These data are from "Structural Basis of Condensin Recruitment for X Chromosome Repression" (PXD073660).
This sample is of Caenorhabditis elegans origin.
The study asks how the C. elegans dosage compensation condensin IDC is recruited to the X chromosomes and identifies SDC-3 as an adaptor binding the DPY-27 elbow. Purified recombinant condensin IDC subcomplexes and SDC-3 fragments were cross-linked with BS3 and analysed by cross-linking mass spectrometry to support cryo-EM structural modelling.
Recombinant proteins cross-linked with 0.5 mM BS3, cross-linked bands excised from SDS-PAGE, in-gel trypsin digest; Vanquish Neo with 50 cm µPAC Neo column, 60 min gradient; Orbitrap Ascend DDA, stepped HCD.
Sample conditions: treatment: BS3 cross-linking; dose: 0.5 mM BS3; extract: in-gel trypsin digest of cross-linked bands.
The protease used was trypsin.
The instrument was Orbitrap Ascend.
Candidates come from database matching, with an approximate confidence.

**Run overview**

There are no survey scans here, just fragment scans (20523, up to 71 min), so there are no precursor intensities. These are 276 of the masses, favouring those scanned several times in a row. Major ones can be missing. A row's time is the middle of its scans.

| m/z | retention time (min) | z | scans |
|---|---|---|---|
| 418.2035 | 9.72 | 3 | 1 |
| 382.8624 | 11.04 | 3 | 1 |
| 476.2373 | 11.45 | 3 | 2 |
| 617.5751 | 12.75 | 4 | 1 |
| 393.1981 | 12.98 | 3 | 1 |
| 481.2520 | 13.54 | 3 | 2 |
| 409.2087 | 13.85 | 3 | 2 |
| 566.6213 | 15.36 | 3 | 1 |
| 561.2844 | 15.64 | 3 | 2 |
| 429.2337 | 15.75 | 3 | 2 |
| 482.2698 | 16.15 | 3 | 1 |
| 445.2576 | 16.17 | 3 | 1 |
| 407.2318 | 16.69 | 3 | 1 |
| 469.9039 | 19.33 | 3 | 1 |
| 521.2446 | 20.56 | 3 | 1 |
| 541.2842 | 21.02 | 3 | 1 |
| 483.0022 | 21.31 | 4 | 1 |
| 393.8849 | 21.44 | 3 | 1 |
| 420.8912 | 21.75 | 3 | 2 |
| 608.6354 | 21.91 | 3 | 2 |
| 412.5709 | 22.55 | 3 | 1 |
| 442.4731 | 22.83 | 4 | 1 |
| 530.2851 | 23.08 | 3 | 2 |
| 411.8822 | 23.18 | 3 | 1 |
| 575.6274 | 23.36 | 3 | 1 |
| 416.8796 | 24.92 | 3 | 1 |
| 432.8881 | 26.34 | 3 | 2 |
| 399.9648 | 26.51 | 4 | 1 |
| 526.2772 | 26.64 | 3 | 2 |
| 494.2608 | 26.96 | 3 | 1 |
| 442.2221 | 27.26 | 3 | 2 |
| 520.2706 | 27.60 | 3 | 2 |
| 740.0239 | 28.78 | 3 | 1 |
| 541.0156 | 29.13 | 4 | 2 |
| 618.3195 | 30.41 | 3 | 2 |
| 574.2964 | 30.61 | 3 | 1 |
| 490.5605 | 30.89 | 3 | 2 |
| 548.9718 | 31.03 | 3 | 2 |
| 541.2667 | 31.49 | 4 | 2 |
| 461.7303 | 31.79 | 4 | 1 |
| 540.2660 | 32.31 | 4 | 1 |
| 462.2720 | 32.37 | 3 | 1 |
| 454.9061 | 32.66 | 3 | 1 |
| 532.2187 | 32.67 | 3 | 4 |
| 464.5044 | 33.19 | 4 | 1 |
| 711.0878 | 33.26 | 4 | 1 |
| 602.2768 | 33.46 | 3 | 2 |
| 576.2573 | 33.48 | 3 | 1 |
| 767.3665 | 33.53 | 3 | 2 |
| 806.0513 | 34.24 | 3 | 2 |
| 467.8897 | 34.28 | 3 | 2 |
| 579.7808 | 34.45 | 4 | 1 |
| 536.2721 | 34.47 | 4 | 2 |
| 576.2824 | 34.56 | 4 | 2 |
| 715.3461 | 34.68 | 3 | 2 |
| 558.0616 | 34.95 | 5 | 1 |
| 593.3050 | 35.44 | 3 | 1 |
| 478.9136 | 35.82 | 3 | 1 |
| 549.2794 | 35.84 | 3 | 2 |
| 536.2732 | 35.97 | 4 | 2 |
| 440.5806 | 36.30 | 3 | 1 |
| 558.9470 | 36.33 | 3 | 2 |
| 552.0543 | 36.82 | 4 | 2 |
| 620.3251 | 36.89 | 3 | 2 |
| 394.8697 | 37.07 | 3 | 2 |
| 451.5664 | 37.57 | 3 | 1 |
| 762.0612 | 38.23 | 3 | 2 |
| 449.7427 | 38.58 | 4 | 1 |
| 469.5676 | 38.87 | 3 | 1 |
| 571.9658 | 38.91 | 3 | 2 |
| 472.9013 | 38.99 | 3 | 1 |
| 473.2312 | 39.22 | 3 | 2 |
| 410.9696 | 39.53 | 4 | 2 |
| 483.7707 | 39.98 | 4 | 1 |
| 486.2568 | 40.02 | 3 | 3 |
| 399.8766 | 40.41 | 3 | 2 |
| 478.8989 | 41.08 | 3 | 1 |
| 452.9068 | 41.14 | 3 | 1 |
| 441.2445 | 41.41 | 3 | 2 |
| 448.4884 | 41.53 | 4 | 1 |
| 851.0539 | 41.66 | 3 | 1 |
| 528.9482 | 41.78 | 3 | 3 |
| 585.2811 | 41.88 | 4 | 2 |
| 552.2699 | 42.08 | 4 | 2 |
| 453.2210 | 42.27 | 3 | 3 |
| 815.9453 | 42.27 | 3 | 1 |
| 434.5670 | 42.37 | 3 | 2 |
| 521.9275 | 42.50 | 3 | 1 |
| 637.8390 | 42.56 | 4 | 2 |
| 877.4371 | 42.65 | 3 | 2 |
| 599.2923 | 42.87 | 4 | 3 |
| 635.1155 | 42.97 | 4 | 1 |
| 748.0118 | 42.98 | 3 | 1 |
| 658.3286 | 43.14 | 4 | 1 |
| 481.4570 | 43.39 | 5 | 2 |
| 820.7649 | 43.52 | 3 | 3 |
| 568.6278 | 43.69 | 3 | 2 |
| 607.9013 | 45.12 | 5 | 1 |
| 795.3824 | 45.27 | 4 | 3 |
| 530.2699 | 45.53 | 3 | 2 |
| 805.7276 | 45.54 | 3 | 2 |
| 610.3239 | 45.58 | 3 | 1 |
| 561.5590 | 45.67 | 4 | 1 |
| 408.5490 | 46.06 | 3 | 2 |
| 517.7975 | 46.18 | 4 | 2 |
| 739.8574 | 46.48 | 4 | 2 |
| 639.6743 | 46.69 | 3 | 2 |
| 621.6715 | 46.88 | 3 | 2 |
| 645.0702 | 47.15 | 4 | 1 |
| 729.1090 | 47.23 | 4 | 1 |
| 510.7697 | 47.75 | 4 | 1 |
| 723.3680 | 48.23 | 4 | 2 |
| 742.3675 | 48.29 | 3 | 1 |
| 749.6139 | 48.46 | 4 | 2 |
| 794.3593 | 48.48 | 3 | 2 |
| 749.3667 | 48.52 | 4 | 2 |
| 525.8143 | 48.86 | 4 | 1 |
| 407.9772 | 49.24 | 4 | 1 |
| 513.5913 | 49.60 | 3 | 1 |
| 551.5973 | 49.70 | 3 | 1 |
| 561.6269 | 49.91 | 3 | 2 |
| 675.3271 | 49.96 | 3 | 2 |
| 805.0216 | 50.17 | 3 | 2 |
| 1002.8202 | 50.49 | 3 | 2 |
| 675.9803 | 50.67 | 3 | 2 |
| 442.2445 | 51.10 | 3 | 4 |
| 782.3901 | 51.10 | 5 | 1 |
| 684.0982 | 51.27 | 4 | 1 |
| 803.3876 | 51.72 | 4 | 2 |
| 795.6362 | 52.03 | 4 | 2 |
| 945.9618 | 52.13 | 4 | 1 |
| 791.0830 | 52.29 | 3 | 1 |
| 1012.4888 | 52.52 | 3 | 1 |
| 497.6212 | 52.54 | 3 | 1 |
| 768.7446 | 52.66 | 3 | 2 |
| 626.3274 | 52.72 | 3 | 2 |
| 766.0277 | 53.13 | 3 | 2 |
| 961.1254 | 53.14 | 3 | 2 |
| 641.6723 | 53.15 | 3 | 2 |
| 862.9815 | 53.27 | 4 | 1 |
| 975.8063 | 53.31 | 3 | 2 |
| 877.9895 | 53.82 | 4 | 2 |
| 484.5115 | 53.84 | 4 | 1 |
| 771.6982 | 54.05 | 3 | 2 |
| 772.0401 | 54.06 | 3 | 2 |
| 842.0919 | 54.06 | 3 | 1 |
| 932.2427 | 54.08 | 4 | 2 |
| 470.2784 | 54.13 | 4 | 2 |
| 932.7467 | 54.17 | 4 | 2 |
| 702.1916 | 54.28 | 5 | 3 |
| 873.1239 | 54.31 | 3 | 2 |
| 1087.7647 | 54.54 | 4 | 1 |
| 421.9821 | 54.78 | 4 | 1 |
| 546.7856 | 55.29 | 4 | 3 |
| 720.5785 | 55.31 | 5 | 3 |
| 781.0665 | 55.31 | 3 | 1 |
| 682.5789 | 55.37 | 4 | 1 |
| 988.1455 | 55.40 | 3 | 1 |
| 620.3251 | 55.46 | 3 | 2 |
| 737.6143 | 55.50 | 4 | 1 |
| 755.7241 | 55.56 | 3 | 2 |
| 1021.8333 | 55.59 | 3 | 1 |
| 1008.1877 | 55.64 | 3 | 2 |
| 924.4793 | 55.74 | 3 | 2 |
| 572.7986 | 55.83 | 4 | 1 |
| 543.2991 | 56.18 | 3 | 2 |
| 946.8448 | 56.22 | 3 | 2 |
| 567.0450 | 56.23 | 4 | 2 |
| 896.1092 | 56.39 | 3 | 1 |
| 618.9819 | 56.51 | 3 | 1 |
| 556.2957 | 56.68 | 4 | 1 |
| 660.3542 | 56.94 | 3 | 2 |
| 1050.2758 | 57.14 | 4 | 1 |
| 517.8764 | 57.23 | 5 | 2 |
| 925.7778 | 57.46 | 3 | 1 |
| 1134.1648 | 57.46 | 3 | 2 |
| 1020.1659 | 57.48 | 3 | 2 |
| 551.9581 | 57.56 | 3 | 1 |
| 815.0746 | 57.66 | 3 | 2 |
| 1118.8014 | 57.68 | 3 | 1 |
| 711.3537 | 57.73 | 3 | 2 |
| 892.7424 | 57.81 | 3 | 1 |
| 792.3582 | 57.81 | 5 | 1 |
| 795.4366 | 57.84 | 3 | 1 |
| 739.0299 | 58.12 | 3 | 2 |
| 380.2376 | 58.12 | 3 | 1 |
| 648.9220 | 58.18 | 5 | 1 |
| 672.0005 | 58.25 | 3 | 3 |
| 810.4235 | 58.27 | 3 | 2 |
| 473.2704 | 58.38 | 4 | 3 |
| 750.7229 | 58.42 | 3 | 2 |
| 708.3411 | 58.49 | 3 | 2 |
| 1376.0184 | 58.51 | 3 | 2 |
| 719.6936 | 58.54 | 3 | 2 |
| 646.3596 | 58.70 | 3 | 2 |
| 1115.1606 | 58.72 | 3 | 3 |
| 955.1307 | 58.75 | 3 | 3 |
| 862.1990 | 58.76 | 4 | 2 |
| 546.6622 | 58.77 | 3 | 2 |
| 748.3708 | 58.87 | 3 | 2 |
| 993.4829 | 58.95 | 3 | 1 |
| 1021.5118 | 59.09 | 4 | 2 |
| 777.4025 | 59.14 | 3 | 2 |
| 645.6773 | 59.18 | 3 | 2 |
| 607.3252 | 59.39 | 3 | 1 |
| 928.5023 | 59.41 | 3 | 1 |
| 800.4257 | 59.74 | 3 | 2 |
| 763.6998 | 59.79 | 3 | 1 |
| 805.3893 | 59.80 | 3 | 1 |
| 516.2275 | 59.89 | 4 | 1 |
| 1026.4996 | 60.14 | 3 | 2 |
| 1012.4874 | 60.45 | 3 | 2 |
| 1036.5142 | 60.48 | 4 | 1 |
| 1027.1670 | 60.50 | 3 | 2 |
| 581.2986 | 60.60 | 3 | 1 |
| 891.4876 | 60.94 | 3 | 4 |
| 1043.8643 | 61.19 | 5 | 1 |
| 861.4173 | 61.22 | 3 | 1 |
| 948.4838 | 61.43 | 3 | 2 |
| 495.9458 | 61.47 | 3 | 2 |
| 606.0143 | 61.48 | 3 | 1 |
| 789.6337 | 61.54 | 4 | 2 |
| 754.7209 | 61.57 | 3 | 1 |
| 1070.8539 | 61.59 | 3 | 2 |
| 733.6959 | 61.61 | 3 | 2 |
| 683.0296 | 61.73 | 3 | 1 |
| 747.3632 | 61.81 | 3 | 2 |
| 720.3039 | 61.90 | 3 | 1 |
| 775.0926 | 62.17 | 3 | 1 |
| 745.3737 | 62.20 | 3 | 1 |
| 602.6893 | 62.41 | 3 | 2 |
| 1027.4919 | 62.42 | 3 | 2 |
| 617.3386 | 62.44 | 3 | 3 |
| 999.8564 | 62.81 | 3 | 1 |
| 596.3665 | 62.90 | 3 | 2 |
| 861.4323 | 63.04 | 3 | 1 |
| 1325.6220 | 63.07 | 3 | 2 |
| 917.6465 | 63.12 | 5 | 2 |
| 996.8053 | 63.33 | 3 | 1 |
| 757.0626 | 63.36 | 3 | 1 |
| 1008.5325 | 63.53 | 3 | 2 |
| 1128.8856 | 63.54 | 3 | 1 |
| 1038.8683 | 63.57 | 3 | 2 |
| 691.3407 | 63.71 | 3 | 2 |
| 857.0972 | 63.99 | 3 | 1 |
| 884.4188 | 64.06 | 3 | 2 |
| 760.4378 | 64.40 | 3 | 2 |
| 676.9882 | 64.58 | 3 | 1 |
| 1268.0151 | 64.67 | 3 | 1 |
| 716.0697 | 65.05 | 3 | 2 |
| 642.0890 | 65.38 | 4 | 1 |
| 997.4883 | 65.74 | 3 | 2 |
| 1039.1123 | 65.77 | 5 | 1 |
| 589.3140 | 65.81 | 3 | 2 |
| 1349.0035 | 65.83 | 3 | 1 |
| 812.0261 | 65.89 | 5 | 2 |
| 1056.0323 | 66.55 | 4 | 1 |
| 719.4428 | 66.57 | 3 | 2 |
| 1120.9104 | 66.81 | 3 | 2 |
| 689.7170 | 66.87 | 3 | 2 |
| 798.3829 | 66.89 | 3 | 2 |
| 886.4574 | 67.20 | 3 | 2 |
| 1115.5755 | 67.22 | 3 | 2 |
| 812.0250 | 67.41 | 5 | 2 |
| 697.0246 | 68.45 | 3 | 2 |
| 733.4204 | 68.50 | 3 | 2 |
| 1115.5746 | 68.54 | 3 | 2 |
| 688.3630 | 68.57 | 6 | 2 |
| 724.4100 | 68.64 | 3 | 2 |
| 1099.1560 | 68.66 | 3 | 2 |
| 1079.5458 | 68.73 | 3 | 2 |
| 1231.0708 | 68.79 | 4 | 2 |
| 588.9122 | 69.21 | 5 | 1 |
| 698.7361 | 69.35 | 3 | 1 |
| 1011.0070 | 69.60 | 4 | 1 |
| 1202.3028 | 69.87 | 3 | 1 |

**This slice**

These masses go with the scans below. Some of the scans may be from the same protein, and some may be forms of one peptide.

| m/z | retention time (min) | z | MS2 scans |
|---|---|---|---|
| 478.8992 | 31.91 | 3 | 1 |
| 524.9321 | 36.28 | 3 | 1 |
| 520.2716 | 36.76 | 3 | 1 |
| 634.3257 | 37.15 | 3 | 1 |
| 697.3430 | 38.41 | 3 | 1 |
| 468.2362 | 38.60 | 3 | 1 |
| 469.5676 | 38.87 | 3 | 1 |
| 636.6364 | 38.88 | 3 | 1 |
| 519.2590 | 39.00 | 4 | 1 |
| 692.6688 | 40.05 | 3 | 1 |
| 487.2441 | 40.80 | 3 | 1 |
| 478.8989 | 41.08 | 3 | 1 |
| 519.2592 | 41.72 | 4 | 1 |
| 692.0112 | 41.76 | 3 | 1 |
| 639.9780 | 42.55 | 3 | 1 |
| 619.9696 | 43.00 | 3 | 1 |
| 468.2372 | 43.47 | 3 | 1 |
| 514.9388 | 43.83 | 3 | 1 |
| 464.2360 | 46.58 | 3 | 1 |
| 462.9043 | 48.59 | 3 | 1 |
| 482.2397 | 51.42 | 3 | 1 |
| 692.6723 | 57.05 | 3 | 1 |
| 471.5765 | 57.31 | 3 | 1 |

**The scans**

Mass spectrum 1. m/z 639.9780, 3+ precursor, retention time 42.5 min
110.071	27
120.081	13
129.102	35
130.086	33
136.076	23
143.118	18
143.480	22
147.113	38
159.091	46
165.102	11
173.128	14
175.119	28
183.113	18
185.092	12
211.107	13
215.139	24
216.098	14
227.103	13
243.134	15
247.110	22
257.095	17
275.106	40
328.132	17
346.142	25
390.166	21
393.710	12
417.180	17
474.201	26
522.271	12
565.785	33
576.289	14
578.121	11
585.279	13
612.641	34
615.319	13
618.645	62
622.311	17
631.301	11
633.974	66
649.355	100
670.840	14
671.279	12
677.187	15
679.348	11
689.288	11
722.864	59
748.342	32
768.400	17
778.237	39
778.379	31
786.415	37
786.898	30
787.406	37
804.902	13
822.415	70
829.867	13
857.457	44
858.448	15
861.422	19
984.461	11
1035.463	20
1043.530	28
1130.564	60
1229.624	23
Ion assignments: 147.113 = y1, 649.355 = y5, 786.415 = y6, 393.710 = y6^2, 857.457 = y7, 1043.530 = y8, 522.271 = y8^2, 1130.564 = y9, 565.785 = y9^2, 1229.624 = y10, 615.319 = y10^2, 679.348 = y11^2, 722.864 = y12^2, 786.898 = y13^2, 822.415 = y14^2, 275.106 = b2, 346.142 = b3, 474.201 = b4, 689.288 = b6, 748.342 = b13^2, 829.867 = b14^2, 129.102 = y1-H2O, 130.086 = y1-NH3, 768.400 = y6-H2O, 670.840 = y11-NH3^2, 778.379 = y13-NH3^2, 211.107 = b2-CH4SO, 257.095 = b2-H2O, 328.132 = b3-H2O, 671.279 = b6-H2O, 247.110 = a2, 618.645 = prec-CH4SO^3, 633.974 = prec-H2O^3, 216.098 = internal QS, 227.103 = internal PE, 390.166 = internal PEY, 110.071 = imm. H, 136.076 = imm. Y, 159.091 = imm. W, 787.406 = y13^2+i
Possible sequences: {"[Delta:H(2)C(2)]-M[Oxidation]TAQSQVSWAHPEYIK": "likely"}
Protein: Zinc finger protein sdc-3 (sdc-3, P34706), if the peptide is right

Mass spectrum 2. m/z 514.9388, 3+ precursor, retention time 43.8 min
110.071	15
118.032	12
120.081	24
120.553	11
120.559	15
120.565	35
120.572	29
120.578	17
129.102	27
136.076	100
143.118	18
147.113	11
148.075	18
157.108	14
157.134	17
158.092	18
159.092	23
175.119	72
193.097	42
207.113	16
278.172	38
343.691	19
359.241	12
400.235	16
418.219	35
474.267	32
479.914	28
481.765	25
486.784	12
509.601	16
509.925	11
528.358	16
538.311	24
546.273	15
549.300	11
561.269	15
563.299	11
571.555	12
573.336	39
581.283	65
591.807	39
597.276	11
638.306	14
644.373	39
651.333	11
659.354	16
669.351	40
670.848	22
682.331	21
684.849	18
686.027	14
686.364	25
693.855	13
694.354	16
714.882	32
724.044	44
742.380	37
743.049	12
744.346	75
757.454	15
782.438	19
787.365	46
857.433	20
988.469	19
Ion assignments: 175.119 = y1, 418.219 = y3, 581.283 = y4, 744.346 = y5, 857.433 = y6, 988.469 = y7, 693.855 = y10^2, 157.108 = b2^2, 278.172 = b4^2, 343.691 = b5^2, 400.235 = b6^2, 481.765 = b7^2, 563.299 = b8^2, 591.807 = b9^2, 684.849 = b10^2, 158.092 = y1-NH3, 538.311 = b4-NH3, 669.351 = b5-NH3, 782.438 = b6-NH3, 136.076 = imm. Y, 159.092 = imm. W, 694.354 = y10^2+i
Possible sequences: {"RRLEMIYYGWR": "confident"}
Protein: Zinc finger protein sdc-3 (sdc-3, P34706)

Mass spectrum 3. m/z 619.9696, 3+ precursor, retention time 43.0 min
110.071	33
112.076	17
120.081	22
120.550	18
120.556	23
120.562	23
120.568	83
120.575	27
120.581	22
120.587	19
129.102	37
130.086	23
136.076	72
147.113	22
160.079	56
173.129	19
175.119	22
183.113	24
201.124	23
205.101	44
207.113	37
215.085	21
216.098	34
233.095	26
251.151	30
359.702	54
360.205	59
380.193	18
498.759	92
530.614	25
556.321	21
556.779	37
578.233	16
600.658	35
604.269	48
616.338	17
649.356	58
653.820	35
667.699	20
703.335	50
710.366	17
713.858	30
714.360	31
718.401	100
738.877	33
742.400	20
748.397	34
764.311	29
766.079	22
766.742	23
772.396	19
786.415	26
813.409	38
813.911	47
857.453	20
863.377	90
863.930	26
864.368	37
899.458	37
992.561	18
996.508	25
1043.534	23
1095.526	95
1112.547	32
Ion assignments: 147.113 = y1, 649.356 = y5, 786.415 = y6, 857.453 = y7, 1043.534 = y8, 1112.547 = y9, 556.779 = y9^2, 713.858 = y12^2, 813.409 = y14^2, 863.930 = y15^2, 233.095 = b2, 129.102 = y1-H2O, 130.086 = y1-NH3, 1095.526 = y9-NH3, 215.085 = b2-H2O, 205.101 = a2, 110.071 = imm. H, 136.076 = imm. Y, 714.360 = y12^2+i, 813.911 = y14^2+i
Possible sequences: {"MTAQSQVS[Dehydrated]WAHPEYIK": "probable"}
Protein: Zinc finger protein sdc-3 (sdc-3, P34706)

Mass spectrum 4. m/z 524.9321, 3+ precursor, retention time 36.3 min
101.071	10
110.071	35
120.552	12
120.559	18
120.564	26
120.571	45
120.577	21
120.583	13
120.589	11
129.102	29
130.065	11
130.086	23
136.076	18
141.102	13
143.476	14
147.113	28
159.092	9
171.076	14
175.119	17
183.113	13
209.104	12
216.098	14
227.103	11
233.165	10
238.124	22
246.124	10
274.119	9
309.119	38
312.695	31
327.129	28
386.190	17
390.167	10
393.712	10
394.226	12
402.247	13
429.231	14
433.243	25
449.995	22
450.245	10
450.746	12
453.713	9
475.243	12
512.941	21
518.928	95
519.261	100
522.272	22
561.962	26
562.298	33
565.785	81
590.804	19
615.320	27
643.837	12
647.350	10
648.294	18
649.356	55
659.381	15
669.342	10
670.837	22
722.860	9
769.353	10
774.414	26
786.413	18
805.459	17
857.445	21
Relative to scan 3, the neutral mass is about 285.11 Da lighter. Shared peaks include scan 3's y1, y5, y6 and y7.
Ion assignments: 147.113 = y1, 649.356 = y5, 786.413 = y6, 393.712 = y6^2, 857.445 = y7, 429.231 = y7^2, 522.272 = y8^2, 565.785 = y9^2, 615.320 = y10^2, 722.860 = y12^2, 216.098 = b2, 129.102 = y1-H2O, 130.086 = y1-NH3, 670.837 = y11-NH3^2, 327.129 = b3-NH3, 769.353 = b7-H2O, 453.713 = b8-H2O^2, 648.294 = b11-H2O^2, 101.071 = a1, 518.928 = prec-H2O^3, 519.261 = prec-NH3^3, 209.104 = internal AH, 227.103 = internal PE, 246.124 = internal SW-CO, 274.119 = internal SW, 390.167 = internal PEY, 110.071 = imm. H, 136.076 = imm. Y, 159.092 = imm. W
Possible sequences: {"QSQVSWAHPEYIK": "confident"}
Protein: Zinc finger protein sdc-3 (sdc-3, P34706)

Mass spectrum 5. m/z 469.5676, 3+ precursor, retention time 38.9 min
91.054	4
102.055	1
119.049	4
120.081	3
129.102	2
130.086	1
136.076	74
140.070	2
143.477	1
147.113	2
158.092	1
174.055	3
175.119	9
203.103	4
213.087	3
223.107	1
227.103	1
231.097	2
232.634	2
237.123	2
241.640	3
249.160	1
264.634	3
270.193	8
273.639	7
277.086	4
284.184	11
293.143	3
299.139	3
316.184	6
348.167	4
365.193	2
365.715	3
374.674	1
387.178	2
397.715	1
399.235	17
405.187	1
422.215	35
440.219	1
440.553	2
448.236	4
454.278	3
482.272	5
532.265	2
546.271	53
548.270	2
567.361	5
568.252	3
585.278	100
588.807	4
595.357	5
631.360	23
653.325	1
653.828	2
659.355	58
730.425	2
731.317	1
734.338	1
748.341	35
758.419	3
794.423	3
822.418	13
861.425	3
Ion assignments: 175.119 = y1, 365.193 = y2, 422.215 = y3, 585.278 = y4, 293.143 = y4^2, 748.341 = y5, 374.674 = y5^2, 861.425 = y6, 270.193 = b2, 399.235 = b3, 546.271 = b4, 273.639 = b4^2, 659.355 = b5, 822.418 = b6, 158.092 = y1-NH3, 348.167 = y2-NH3, 405.187 = y3-NH3, 568.252 = y4-NH3, 731.317 = y5-NH3, 482.272 = b4-CH4SO, 264.634 = b4-H2O^2, 595.357 = b5-CH4SO, 758.419 = b6-CH4SO, 631.360 = a5, 794.423 = a6, 448.236 = prec-CH4SO^3, 277.086 = internal EM[Oxidation], 440.219 = internal IYY, 102.055 = imm. E, 136.076 = imm. Y
Possible sequences: {"RLEM[Oxidation]IYYGW[Trp->Kynurenin]R": "probable"}
Protein: Zinc finger protein sdc-3 (sdc-3, P34706)

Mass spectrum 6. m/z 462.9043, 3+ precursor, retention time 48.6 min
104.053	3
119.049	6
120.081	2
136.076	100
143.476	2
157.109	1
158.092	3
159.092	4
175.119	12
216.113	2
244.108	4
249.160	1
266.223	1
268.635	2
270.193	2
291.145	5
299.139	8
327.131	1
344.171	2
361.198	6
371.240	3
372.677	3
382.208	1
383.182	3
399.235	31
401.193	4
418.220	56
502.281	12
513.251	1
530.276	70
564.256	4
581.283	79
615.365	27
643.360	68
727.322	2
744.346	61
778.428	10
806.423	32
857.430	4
Against scan 2, this peptide measures about 156.10 Da lighter. Shared peaks include that scan's y1, y3, y4, y5 and y6.
Ion assignments: 175.119 = y1, 361.198 = y2, 418.220 = y3, 581.283 = y4, 291.145 = y4^2, 744.346 = y5, 372.677 = y5^2, 857.430 = y6, 270.193 = b2, 399.235 = b3, 530.276 = b4, 643.360 = b5, 806.423 = b6, 157.109 = y1-H2O, 158.092 = y1-NH3, 344.171 = y2-NH3, 401.193 = y3-NH3, 564.256 = y4-NH3, 727.322 = y5-NH3, 382.208 = b3-NH3, 513.251 = b4-NH3, 371.240 = a3, 502.281 = a4, 615.365 = a5, 778.428 = a6, 216.113 = internal GW-CO, 244.108 = internal GW, 299.139 = internal YY-CO, 327.131 = internal YY, 104.053 = imm. M, 136.076 = imm. Y, 159.092 = imm. W
Possible sequences: {"RLEMIYYGWR": "confident"}
Protein: Zinc finger protein sdc-3 (sdc-3, P34706)

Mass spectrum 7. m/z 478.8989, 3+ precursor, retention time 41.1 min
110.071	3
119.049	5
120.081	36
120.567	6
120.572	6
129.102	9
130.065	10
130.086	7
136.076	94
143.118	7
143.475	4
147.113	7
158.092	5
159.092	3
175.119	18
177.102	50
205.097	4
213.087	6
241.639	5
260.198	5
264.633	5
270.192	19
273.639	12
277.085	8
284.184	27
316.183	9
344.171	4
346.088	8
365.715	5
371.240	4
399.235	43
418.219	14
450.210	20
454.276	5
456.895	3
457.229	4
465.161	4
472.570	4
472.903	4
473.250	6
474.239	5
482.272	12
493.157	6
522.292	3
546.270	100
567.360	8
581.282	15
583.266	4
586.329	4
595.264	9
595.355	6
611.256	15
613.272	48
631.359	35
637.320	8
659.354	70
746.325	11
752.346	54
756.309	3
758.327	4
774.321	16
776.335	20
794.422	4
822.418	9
Against scan 5, this peptide measures about 27.99 Da heavier. The peaks in common include that scan's b2, b3, b4, b4^2, b5, b6 and y1. Shifted by that mass: scan 5's y3 to 450.210, y4 to 613.272, y5 to 776.335.
Ion assignments: 175.119 = y1, 450.210 = y3, 613.272 = y4, 776.335 = y5, 270.192 = b2, 399.235 = b3, 546.270 = b4, 273.639 = b4^2, 659.354 = b5, 822.418 = b6, 158.092 = y1-NH3, 595.264 = y4-H2O, 482.272 = b4-CH4SO, 264.633 = b4-H2O^2, 595.355 = b5-CH4SO, 371.240 = a3, 631.359 = a5, 794.422 = a6, 277.085 = internal EM[Oxidation], 136.076 = imm. Y, 159.092 = imm. W
Possible sequences: {"RLEM[Oxidation]IYYGW[Dioxidation]R": "possible"}
Protein: Zinc finger protein sdc-3 (sdc-3, P34706), if the peptide is right

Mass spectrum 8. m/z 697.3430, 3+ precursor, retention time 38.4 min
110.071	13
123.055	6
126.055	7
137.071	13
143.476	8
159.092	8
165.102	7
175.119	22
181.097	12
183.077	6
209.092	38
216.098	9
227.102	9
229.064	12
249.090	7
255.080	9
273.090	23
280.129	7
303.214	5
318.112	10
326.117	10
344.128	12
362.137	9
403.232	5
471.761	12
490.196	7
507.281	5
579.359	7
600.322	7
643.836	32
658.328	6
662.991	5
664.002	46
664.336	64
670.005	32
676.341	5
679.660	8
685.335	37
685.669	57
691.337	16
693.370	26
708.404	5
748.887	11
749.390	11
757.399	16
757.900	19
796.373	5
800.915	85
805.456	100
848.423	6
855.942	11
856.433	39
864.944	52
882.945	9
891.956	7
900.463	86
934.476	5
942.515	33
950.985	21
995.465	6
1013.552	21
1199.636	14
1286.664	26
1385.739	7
Ion assignments: 175.119 = y1, 303.214 = y2, 579.359 = y4, 708.404 = y5, 805.456 = y6, 403.232 = y6^2, 942.515 = y7, 471.761 = y7^2, 1013.552 = y8, 507.281 = y8^2, 1199.636 = y9, 600.322 = y9^2, 1286.664 = y10, 643.836 = y10^2, 1385.739 = y11, 693.370 = y11^2, 757.399 = y12^2, 800.915 = y13^2, 864.944 = y14^2, 900.463 = y15^2, 950.985 = y16^2, 362.137 = b3, 490.196 = b4, 748.887 = y12-NH3^2, 855.942 = y14-H2O^2, 856.433 = y14-NH3^2, 891.956 = y15-NH3^2, 227.102 = b2-CH4SO, 273.090 = b2-H2O, 344.128 = b3-H2O, 691.337 = prec-H2O^3, 216.098 = internal QS, 110.071 = imm. H, 159.092 = imm. W, 749.390 = y12-NH3^2+i, 757.900 = y12^2+i
Possible sequences: {"[Acetyl]-M[Oxidation]TAQSQVSWAHPEYIKR": "probable"}
Protein: Zinc finger protein sdc-3 (sdc-3, P34706)

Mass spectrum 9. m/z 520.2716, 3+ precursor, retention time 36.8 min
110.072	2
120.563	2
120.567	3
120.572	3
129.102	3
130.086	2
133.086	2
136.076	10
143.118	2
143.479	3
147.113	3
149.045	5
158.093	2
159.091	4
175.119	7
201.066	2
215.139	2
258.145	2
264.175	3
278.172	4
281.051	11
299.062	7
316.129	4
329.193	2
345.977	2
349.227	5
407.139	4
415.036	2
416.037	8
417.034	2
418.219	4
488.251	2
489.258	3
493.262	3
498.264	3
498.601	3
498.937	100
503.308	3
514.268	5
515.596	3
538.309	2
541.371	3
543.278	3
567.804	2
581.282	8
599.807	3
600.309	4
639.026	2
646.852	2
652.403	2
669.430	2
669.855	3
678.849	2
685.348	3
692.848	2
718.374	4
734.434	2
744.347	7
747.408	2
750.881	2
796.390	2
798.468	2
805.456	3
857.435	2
Against scan 2, the neutral mass is about 16.00 Da heavier. Recurring here: that scan's b4^2, y1, y3, y4, y5 and y6. Shifted by that mass, divided by the ion's charge: that scan's b9^2 to 599.807, b10^2 to 692.848.
Ion assignments: 175.119 = y1, 418.219 = y3, 581.282 = y4, 744.347 = y5, 857.435 = y6, 278.172 = b4^2, 599.807 = b9^2, 692.848 = b10^2, 158.093 = y1-NH3, 538.309 = b4-NH3, 685.348 = b5-NH3, 498.937 = prec-CH4SO^3, 514.268 = prec-H2O^3, 136.076 = imm. Y, 159.091 = imm. W, 600.309 = b9^2+i
Possible sequences: {"RRLEM[Oxidation]IYYGWR": "confident"}
Protein: Zinc finger protein sdc-3 (sdc-3, P34706)

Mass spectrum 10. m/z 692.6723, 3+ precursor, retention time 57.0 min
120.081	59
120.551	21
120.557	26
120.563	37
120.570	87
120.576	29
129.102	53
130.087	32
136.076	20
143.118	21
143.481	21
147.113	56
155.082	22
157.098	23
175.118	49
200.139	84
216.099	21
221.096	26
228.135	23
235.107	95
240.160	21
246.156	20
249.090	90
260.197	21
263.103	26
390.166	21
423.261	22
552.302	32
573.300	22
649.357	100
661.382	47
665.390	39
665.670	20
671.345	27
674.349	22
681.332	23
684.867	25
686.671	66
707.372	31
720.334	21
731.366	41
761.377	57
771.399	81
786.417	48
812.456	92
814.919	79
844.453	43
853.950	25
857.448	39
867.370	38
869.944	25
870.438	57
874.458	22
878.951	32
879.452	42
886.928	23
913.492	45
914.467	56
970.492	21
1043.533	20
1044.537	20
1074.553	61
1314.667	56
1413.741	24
Ion assignments: 175.118 = y1, 1314.667 = y10, 1413.741 = y11, 707.372 = y11^2, 771.399 = y12^2, 814.919 = y13^2, 878.951 = y14^2, 914.467 = y15^2, 249.090 = b2, 200.139 = y3-NH3^2, 869.944 = y14-H2O^2, 870.438 = y14-NH3^2, 221.096 = a2, 671.345 = prec-CH4SO^3, 686.671 = prec-H2O^3, 390.166 = internal PEY, 136.076 = imm. Y, 879.452 = y14^2+i
Possible sequences: {"M[Oxidation]TAQSQVS[Formyl]WAHPEYIKR": "possible", "M[Oxidation]TAQSQVSWAHPEYIK[Formyl]R": "unlikely"}
Protein: Zinc finger protein sdc-3 (sdc-3, P34706), if the peptide is right

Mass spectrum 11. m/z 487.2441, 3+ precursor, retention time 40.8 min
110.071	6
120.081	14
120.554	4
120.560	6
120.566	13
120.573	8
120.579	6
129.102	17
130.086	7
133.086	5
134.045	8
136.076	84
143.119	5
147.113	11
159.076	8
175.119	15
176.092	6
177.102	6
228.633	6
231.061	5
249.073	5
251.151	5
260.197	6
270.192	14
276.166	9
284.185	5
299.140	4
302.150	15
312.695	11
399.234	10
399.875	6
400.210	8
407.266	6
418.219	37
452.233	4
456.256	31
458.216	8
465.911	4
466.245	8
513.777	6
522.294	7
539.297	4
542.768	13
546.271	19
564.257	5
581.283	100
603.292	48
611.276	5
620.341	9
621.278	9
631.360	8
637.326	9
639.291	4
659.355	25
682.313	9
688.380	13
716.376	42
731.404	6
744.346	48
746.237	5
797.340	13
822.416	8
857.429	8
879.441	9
Compared with scan 5, the neutral mass is about 53.03 Da heavier. Shared peaks include scan 5's b2 and y1. Moved by the same mass: that scan's y2 to 418.219 (y3 here).
Ion assignments: 175.119 = y1, 418.219 = y3, 581.283 = y4, 744.346 = y5, 857.429 = y6, 270.192 = b2, 456.256 = b3, 228.633 = b3^2, 603.292 = b4, 302.150 = b4^2, 716.376 = b5, 879.441 = b6, 400.210 = y3-H2O, 564.257 = y4-NH3, 539.297 = b4-CH4SO, 688.380 = a5, 465.911 = prec-CH4SO^3, 136.076 = imm. Y
Possible sequences: {"RLE[Carbamidomethyl]M[Oxidation]IYYGWR": "likely", "[Carbamidomethyl]-RLEM[Oxidation]IYYGWR": "unlikely"}
Protein: Zinc finger protein sdc-3 (sdc-3, P34706)

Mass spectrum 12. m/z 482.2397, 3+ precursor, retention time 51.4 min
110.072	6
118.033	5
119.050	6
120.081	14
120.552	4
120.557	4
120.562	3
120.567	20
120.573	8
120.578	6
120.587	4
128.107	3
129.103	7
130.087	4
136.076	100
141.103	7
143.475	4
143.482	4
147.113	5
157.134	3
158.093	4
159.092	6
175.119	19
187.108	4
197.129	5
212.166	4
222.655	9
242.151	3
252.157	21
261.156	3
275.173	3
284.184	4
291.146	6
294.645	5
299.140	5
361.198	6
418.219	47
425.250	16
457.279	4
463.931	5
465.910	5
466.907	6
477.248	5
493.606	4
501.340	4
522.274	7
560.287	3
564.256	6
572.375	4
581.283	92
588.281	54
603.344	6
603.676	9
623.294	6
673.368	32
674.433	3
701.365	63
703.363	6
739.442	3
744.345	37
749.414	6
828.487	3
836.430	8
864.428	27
Against scan 6, this peptide measures about 58.01 Da heavier. Shared peaks include scan 6's y1, y2, y3, y4, y4^2 and y5. Shifted by that mass: scan 6's b4 to 588.281, b5 to 701.365, b6 to 864.428.
Ion assignments: 175.119 = y1, 361.198 = y2, 418.219 = y3, 581.283 = y4, 291.146 = y4^2, 744.345 = y5, 588.281 = b4, 294.645 = b4^2, 701.365 = b5, 864.428 = b6, 158.093 = y1-NH3, 564.256 = y4-NH3, 560.287 = a4, 673.368 = a5, 836.430 = a6, 136.076 = imm. Y, 159.092 = imm. W
Possible sequences: {"[Acetyl]-RLEM[Oxidation]IYYGWR": "likely"}
Protein: Zinc finger protein sdc-3 (sdc-3, P34706), if the peptide is right

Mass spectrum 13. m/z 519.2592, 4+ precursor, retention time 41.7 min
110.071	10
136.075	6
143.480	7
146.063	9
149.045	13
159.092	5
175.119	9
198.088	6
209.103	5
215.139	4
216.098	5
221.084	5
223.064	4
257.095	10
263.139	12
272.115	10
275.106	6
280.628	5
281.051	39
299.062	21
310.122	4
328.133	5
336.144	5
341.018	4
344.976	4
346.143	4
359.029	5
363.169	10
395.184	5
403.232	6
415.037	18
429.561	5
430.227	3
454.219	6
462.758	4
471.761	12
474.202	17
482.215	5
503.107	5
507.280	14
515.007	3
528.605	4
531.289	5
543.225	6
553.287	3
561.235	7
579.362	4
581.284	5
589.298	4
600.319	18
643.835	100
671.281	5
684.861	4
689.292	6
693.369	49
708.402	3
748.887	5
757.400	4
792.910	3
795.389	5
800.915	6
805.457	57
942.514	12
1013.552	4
Compared with scan 8, the neutral mass is about 16.00 Da lighter. Recurring here: that scan's y7^2, y8, y8^2, y9^2, y10^2, y11^2, y12^2 and y13^2. Shifted by that mass: scan 8's b3 to 346.143, b4 to 474.202.
Ion assignments: 175.119 = y1, 579.362 = y4, 708.402 = y5, 805.457 = y6, 403.232 = y6^2, 942.514 = y7, 471.761 = y7^2, 1013.552 = y8, 507.280 = y8^2, 600.319 = y9^2, 643.835 = y10^2, 429.561 = y10^3, 693.369 = y11^2, 757.400 = y12^2, 800.915 = y13^2, 275.106 = b2, 346.143 = b3, 474.202 = b4, 561.235 = b5, 689.292 = b6, 462.758 = y7-H2O^2, 684.861 = y11-NH3^2, 748.887 = y12-NH3^2, 257.095 = b2-H2O, 328.133 = b3-H2O, 543.225 = b5-H2O, 671.281 = b6-H2O, 146.063 = a1, 515.007 = prec-NH3^4, 198.088 = internal QS-H2O, 209.103 = internal AH, 216.098 = internal QS, 395.184 = internal WAH, 482.215 = internal SWAH, 110.071 = imm. H, 136.075 = imm. Y, 159.092 = imm. W
Possible sequences: {"[Acetyl]-MTAQSQVSWAHPEYIKR": "probable"}
Protein: Zinc finger protein sdc-3 (sdc-3, P34706)

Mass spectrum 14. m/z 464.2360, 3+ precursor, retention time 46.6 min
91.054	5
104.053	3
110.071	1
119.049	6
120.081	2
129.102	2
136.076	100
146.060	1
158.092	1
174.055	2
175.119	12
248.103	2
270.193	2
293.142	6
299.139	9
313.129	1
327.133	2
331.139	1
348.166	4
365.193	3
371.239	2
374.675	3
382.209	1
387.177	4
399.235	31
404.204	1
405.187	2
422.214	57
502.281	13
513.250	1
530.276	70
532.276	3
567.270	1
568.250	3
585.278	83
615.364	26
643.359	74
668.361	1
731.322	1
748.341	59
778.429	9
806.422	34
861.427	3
Relative to scan 6, the neutral mass is about 4.00 Da heavier. The peaks in common include scan 6's b2, b3, b4, b5, b6 and y1. Moved by the same mass, divided by the ion's charge: that scan's y2 to 365.193, y3 to 422.214, y4 to 585.278, y4^2 to 293.142, y5 to 748.341.
Ion assignments: 175.119 = y1, 365.193 = y2, 422.214 = y3, 585.278 = y4, 293.142 = y4^2, 748.341 = y5, 374.675 = y5^2, 861.427 = y6, 270.193 = b2, 399.235 = b3, 530.276 = b4, 643.359 = b5, 806.422 = b6, 158.092 = y1-NH3, 348.166 = y2-NH3, 404.204 = y3-H2O, 405.187 = y3-NH3, 567.270 = y4-H2O, 568.250 = y4-NH3, 731.322 = y5-NH3, 382.209 = b3-NH3, 513.250 = b4-NH3, 371.239 = a3, 502.281 = a4, 615.364 = a5, 778.429 = a6, 248.103 = internal GW[Trp->Kynurenin], 299.139 = internal YY-CO, 327.133 = internal YY, 104.053 = imm. M, 136.076 = imm. Y
Possible sequences: {"RLEMIYYGW[Trp->Kynurenin]R": "probable"}
Protein: Zinc finger protein sdc-3 (sdc-3, P34706)

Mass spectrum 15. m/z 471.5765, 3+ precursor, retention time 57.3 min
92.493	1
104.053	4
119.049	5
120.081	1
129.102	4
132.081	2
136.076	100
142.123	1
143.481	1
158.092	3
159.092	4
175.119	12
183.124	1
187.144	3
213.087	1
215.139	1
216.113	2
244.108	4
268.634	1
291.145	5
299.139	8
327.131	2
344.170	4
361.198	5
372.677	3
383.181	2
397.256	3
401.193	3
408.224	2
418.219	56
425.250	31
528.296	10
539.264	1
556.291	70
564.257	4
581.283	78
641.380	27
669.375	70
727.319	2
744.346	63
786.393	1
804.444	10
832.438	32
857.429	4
Compared with scan 6, this peptide measures about 26.02 Da heavier. Shared peaks include that scan's y1, y2, y3, y4, y4^2, y5, y5^2 and y6. Shifted by that mass: that scan's b3 to 425.250, b4 to 556.291, b5 to 669.375, b6 to 832.438.
Ion assignments: 175.119 = y1, 361.198 = y2, 418.219 = y3, 581.283 = y4, 291.145 = y4^2, 744.346 = y5, 372.677 = y5^2, 857.429 = y6, 183.124 = b1, 425.250 = b3, 556.291 = b4, 669.375 = b5, 832.438 = b6, 158.092 = y1-NH3, 344.170 = y2-NH3, 401.193 = y3-NH3, 564.257 = y4-NH3, 727.319 = y5-NH3, 408.224 = b3-NH3, 539.264 = b4-NH3, 397.256 = a3, 528.296 = a4, 641.380 = a5, 804.444 = a6, 216.113 = internal GW-CO, 244.108 = internal GW, 299.139 = internal YY-CO, 327.131 = internal YY, 104.053 = imm. M, 136.076 = imm. Y, 159.092 = imm. W
Possible sequences: {"[Delta:H(2)C(2)]-RLEMIYYGWR": "probable"}
Protein: Zinc finger protein sdc-3 (sdc-3, P34706)

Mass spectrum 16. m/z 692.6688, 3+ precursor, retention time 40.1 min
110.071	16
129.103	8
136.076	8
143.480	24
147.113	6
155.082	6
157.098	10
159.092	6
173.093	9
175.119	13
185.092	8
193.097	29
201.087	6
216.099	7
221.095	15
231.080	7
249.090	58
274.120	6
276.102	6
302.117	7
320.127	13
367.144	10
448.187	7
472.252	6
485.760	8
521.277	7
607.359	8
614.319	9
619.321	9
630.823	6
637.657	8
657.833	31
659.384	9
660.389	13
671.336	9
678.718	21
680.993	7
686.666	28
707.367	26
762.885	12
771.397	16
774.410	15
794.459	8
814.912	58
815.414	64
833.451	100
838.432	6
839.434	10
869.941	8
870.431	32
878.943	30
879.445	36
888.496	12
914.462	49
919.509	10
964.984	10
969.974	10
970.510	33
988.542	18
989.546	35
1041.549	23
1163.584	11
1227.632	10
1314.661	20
Ion assignments: 175.119 = y1, 607.359 = y4, 833.451 = y6, 970.510 = y7, 485.760 = y7^2, 1041.549 = y8, 521.277 = y8^2, 1227.632 = y9, 614.319 = y9^2, 1314.661 = y10, 657.833 = y10^2, 707.367 = y11^2, 771.397 = y12^2, 814.912 = y13^2, 878.943 = y14^2, 914.462 = y15^2, 964.984 = y16^2, 249.090 = b2, 320.127 = b3, 448.187 = b4, 762.885 = y12-NH3^2, 869.941 = y14-H2O^2, 870.431 = y14-NH3^2, 185.092 = b2-CH4SO, 231.080 = b2-H2O, 302.117 = b3-H2O, 221.095 = a2, 671.336 = prec-CH4SO^3, 686.666 = prec-H2O^3, 155.082 = internal TA-H2O, 173.093 = internal TA, 216.099 = internal QS, 274.120 = internal SW, 110.071 = imm. H, 136.076 = imm. Y, 159.092 = imm. W, 815.414 = y13^2+i, 879.445 = y14^2+i
Possible sequences: {"M[Oxidation]TAQSQVSWAHPEYIK[Formyl]R": "likely"}
Protein: Zinc finger protein sdc-3 (sdc-3, P34706), if the peptide is right

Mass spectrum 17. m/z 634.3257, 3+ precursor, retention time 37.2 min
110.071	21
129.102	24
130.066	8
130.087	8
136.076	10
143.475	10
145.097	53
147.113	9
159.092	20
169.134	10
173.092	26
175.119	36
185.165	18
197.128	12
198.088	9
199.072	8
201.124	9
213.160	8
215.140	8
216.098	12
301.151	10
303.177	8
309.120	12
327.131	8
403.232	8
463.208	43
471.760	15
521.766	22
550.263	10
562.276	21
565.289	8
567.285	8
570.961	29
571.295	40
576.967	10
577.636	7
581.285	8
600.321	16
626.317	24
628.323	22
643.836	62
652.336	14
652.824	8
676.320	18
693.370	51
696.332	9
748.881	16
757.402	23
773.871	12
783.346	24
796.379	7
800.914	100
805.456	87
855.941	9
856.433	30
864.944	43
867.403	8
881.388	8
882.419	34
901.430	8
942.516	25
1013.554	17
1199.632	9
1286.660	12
Against scan 13, this peptide measures about 173.05 Da lighter. Recurring here: that scan's y7, y7^2, y8, y9^2, y10^2, y11^2, y12^2 and y13^2. Shifted by that mass: scan 13's b3 to 173.092 (b2 here), b4 to 301.151 (b3 here).
Ion assignments: 175.119 = y1, 805.456 = y6, 403.232 = y6^2, 942.516 = y7, 471.760 = y7^2, 1013.554 = y8, 1199.632 = y9, 600.321 = y9^2, 1286.660 = y10, 643.836 = y10^2, 693.370 = y11^2, 757.402 = y12^2, 800.914 = y13^2, 864.944 = y14^2, 576.967 = y14^3, 173.092 = b2, 301.151 = b3, 748.881 = y12-NH3^2, 855.941 = y14-H2O^2, 856.433 = y14-NH3^2, 145.097 = a2, 628.323 = prec-H2O^3, 198.088 = internal QS-H2O, 216.098 = internal QS, 110.071 = imm. H, 136.076 = imm. Y, 159.092 = imm. W
Possible sequences: {"TAQSQVSWAHPEYIKR": "confident"}
Protein: Zinc finger protein sdc-3 (sdc-3, P34706)

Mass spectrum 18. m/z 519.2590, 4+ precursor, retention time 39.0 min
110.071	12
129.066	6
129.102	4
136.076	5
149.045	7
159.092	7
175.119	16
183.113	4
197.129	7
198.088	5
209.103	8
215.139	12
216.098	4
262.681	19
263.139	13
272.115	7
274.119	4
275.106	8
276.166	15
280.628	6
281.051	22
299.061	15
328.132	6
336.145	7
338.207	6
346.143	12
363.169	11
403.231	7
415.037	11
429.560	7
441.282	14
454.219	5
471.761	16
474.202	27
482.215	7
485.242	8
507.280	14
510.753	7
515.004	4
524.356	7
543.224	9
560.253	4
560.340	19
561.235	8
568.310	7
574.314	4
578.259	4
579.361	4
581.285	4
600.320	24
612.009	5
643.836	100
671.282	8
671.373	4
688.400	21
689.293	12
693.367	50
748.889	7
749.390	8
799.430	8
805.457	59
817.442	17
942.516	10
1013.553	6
The same precursor as scan 13, but 3 min earlier. The peaks in common include scan 13's y7, y7^2, y8, y8^2, y9^2, y10^2, y10^3 and y11^2.
Ion assignments: 175.119 = y1, 579.361 = y4, 805.457 = y6, 403.231 = y6^2, 942.516 = y7, 471.761 = y7^2, 1013.553 = y8, 507.280 = y8^2, 600.320 = y9^2, 643.836 = y10^2, 429.560 = y10^3, 693.367 = y11^2, 275.106 = b2, 346.143 = b3, 474.202 = b4, 561.235 = b5, 689.293 = b6, 748.889 = y12-NH3^2, 328.132 = b3-H2O, 543.224 = b5-H2O, 671.282 = b6-H2O, 515.004 = prec-NH3^4, 198.088 = internal QS-H2O, 209.103 = internal AH, 216.098 = internal QS, 274.119 = internal SW, 482.215 = internal SWAH, 110.071 = imm. H, 136.076 = imm. Y, 159.092 = imm. W, 749.390 = y12-NH3^2+i
Possible sequences: {"[Acetyl]-MTAQSQVSWAHPEYIKR": "probable"}
Protein: Zinc finger protein sdc-3 (sdc-3, P34706)

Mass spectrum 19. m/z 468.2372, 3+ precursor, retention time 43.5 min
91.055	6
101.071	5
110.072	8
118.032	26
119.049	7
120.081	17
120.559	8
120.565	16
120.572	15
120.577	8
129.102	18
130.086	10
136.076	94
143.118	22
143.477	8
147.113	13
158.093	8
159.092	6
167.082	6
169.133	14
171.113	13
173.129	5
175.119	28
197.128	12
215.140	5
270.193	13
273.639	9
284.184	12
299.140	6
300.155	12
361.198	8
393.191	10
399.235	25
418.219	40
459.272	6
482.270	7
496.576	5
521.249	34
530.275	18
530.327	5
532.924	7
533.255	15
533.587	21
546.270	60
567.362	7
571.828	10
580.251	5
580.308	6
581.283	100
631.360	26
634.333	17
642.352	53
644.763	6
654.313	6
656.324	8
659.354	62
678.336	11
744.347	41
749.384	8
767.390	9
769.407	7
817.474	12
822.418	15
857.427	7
Against scan 5, this peptide measures about 3.99 Da lighter. The peaks in common include that scan's b2, b3, b4, b4^2, b5, b6 and y1. Shifted by that mass: scan 5's y2 to 361.198, y3 to 418.219, y4 to 581.283, y5 to 744.347, y6 to 857.427.
Ion assignments: 175.119 = y1, 361.198 = y2, 418.219 = y3, 581.283 = y4, 744.347 = y5, 857.427 = y6, 270.193 = b2, 399.235 = b3, 546.270 = b4, 273.639 = b4^2, 659.354 = b5, 822.418 = b6, 158.093 = y1-NH3, 482.270 = b4-CH4SO, 631.360 = a5, 136.076 = imm. Y, 159.092 = imm. W
Possible sequences: {"RLEM[Oxidation]IYYGWR": "confident"}
Protein: Zinc finger protein sdc-3 (sdc-3, P34706)

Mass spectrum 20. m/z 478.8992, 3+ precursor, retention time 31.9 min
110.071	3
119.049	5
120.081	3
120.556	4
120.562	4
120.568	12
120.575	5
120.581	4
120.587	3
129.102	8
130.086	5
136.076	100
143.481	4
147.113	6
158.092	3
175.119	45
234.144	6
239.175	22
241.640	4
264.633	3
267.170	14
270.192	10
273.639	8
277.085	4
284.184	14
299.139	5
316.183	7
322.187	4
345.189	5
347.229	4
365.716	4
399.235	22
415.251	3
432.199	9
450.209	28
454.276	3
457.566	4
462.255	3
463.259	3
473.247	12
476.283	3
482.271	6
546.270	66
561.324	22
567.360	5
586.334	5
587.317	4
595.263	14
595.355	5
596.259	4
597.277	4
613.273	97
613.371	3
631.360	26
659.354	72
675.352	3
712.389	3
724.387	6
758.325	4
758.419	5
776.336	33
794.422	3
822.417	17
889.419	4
Compared with scan 19, this peptide measures about 31.99 Da heavier. Shared peaks include that scan's b2, b3, b4, b4^2, b5, b6 and y1. Shifted by that mass: scan 19's y3 to 450.209, y4 to 613.273, y5 to 776.336, y6 to 889.419.
Ion assignments: 175.119 = y1, 450.209 = y3, 613.273 = y4, 776.336 = y5, 889.419 = y6, 270.192 = b2, 399.235 = b3, 546.270 = b4, 273.639 = b4^2, 659.354 = b5, 822.417 = b6, 158.092 = y1-NH3, 432.199 = y3-H2O, 595.263 = y4-H2O, 482.271 = b4-CH4SO, 264.633 = b4-H2O^2, 595.355 = b5-CH4SO, 758.419 = b6-CH4SO, 631.360 = a5, 794.422 = a6, 457.566 = prec-CH4SO^3, 277.085 = internal EM[Oxidation], 136.076 = imm. Y
Possible sequences: {"RLEM[Oxidation]IYYGW[Dioxidation]R": "probable"}
Protein: Zinc finger protein sdc-3 (sdc-3, P34706)

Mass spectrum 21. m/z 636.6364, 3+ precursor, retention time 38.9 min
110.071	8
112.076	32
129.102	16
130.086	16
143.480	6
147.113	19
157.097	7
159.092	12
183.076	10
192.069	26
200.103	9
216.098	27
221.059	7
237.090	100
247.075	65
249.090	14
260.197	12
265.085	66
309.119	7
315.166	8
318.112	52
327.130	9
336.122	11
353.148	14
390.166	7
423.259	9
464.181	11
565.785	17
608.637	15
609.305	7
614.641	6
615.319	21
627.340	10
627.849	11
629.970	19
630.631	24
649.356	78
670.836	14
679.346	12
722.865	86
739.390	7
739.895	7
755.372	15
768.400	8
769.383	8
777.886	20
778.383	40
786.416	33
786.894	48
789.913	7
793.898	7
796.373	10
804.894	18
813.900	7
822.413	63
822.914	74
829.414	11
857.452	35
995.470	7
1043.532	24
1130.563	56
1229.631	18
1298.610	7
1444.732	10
Compared with scan 3, this peptide measures about 50.00 Da heavier. The peaks in common include scan 3's y1, y5, y6, y7 and y8.
Ion assignments: 147.113 = y1, 260.197 = y2, 423.259 = y3, 649.356 = y5, 786.416 = y6, 857.452 = y7, 1043.532 = y8, 1130.563 = y9, 565.785 = y9^2, 1229.631 = y10, 615.319 = y10^2, 679.346 = y11^2, 1444.732 = y12, 722.865 = y12^2, 786.894 = y13^2, 822.413 = y14^2, 265.085 = b2, 336.122 = b3, 464.181 = b4, 129.102 = y1-H2O, 130.086 = y1-NH3, 768.400 = y6-H2O, 769.383 = y6-NH3, 670.836 = y11-NH3^2, 777.886 = y13-H2O^2, 778.383 = y13-NH3^2, 813.900 = y14-NH3^2, 247.075 = b2-H2O, 318.112 = b3-H2O, 237.090 = a2, 630.631 = prec-H2O^3, 200.103 = internal AQ, 216.098 = internal QS, 315.166 = internal SQV, 390.166 = internal PEY, 110.071 = imm. H, 159.092 = imm. W, 822.914 = y14^2+i
Possible sequences: {"M[Dioxidation]TAQSQVSWAHPEYIK": "probable"}
Protein: Zinc finger protein sdc-3 (sdc-3, P34706)

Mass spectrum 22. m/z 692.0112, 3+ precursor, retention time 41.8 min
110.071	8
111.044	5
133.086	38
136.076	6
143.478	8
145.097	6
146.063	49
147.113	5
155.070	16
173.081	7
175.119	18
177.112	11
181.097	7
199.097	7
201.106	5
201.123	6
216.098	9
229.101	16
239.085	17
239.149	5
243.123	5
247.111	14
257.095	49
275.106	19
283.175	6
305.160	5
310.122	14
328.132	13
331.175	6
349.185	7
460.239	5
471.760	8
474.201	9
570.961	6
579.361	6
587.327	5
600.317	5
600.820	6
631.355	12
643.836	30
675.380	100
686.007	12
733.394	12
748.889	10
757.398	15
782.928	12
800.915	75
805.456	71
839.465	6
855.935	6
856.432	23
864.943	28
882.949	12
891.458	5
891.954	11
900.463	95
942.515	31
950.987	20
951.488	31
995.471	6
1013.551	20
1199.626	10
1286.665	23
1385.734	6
Against scan 8, this peptide measures about 16.00 Da lighter. Recurring here: scan 8's y10, y10^2, y11, y12^2, y13^2, y14^2, y15^2 and y16^2. Moved by the same mass: scan 8's b4 to 474.201.
Ion assignments: 175.119 = y1, 579.361 = y4, 805.456 = y6, 942.515 = y7, 471.760 = y7^2, 1013.551 = y8, 1199.626 = y9, 600.317 = y9^2, 1286.665 = y10, 643.836 = y10^2, 1385.734 = y11, 757.398 = y12^2, 800.915 = y13^2, 864.943 = y14^2, 900.463 = y15^2, 950.987 = y16^2, 275.106 = b2, 474.201 = b4, 748.889 = y12-NH3^2, 855.935 = y14-H2O^2, 856.432 = y14-NH3^2, 891.458 = y15-H2O^2, 891.954 = y15-NH3^2, 257.095 = b2-H2O, 328.132 = b3-H2O, 146.063 = a1, 247.111 = a2, 686.007 = prec-H2O^3, 216.098 = internal QS, 110.071 = imm. H, 136.076 = imm. Y, 600.820 = y9^2+i, 951.488 = y16^2+i
Possible sequences: {"[Delta:H(2)C(2)]-M[Oxidation]TAQSQVSWAHPEYIKR": "probable"}
Protein: Zinc finger protein sdc-3 (sdc-3, P34706)

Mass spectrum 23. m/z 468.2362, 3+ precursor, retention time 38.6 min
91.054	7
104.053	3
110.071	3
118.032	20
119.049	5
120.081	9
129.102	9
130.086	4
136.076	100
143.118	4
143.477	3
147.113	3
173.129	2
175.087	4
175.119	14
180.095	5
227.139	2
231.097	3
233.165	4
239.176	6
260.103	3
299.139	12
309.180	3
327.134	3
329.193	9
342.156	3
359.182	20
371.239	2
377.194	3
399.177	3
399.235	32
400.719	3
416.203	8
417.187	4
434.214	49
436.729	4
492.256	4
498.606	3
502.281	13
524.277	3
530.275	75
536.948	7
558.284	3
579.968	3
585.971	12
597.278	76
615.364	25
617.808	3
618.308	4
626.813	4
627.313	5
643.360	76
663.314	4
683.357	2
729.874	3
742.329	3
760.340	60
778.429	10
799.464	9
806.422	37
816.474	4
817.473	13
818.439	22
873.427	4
Against scan 6, the neutral mass is about 16.00 Da heavier. Shared peaks include scan 6's b3, b4, b5, b6 and y1. Shifted by that mass, divided by the ion's charge: that scan's y2 to 377.194, y3 to 434.214, y4 to 597.278, y4^2 to 299.139, y5 to 760.340.
Ion assignments: 175.119 = y1, 377.194 = y2, 434.214 = y3, 597.278 = y4, 299.139 = y4^2, 760.340 = y5, 873.427 = y6, 399.235 = b3, 530.275 = b4, 643.360 = b5, 806.422 = b6, 359.182 = y2-H2O, 416.203 = y3-H2O, 417.187 = y3-NH3, 371.239 = a3, 502.281 = a4, 615.364 = a5, 778.429 = a6, 260.103 = internal GW[Oxidation], 327.134 = internal YY, 104.053 = imm. M, 136.076 = imm. Y
Possible sequences: {"RLEMIYYGW[Oxidation]R": "probable"}
Protein: Zinc finger protein sdc-3 (sdc-3, P34706)

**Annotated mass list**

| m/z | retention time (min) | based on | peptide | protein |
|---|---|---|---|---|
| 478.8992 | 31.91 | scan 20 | RLEM[Oxidation]IYYGW[Dioxidation]R | sdc-3 |
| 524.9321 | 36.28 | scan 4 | QSQVSWAHPEYIK | sdc-3 |
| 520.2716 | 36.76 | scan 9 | RRLEM[Oxidation]IYYGWR | sdc-3 |
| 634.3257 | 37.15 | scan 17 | TAQSQVSWAHPEYIKR | sdc-3 |
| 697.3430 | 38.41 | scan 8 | [Acetyl]-M[Oxidation]TAQSQVSWAHPEYIKR | sdc-3 |
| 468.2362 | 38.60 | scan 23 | RLEMIYYGW[Oxidation]R | sdc-3 |
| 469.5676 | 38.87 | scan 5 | RLEM[Oxidation]IYYGW[Trp->Kynurenin]R | sdc-3 |
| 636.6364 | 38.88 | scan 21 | M[Dioxidation]TAQSQVSWAHPEYIK | sdc-3 |
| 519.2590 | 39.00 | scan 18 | [Acetyl]-MTAQSQVSWAHPEYIKR | sdc-3 |
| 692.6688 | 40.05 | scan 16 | M[Oxidation]TAQSQVSWAHPEYIK[Formyl]R (uncertain) | sdc-3, if the peptide is right |
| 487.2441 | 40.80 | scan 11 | RLE[Carbamidomethyl]M[Oxidation]IYYGWR (site uncertain) | sdc-3 |
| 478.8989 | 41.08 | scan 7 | RLEM[Oxidation]IYYGW[Dioxidation]R (uncertain) | sdc-3, if the peptide is right |
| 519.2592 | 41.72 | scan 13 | [Acetyl]-MTAQSQVSWAHPEYIKR | sdc-3 |
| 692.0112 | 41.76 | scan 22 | [Delta:H(2)C(2)]-M[Oxidation]TAQSQVSWAHPEYIKR | sdc-3 |
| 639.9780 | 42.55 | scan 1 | [Delta:H(2)C(2)]-M[Oxidation]TAQSQVSWAHPEYIK (uncertain) | sdc-3, if the peptide is right |
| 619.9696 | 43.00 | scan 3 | MTAQSQVS[Dehydrated]WAHPEYIK | sdc-3 |
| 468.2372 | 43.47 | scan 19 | RLEM[Oxidation]IYYGWR | sdc-3 |
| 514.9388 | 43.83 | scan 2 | RRLEMIYYGWR | sdc-3 |
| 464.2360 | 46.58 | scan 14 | RLEMIYYGW[Trp->Kynurenin]R | sdc-3 |
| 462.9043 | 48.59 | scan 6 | RLEMIYYGWR | sdc-3 |
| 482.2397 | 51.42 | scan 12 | [Acetyl]-RLEM[Oxidation]IYYGWR (uncertain) | sdc-3, if the peptide is right |
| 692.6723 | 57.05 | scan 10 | M[Oxidation]TAQSQVS[Formyl]WAHPEYIKR (only a guess) | sdc-3, if the peptide is right |
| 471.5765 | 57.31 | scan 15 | [Delta:H(2)C(2)]-RLEMIYYGWR | sdc-3 |

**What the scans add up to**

- Scans 2, 3, 4, 5, 6, 8, 9, 11, 13, 14, 15, 17, 18, 19, 20, 21, 22 and 23: 6 peptides of Zinc finger protein sdc-3 (sdc-3, P34706). These scans cover residues 1964-1990 of its 2150 residues. Scans 1, 7, 10, 12 and 16 may belong here too.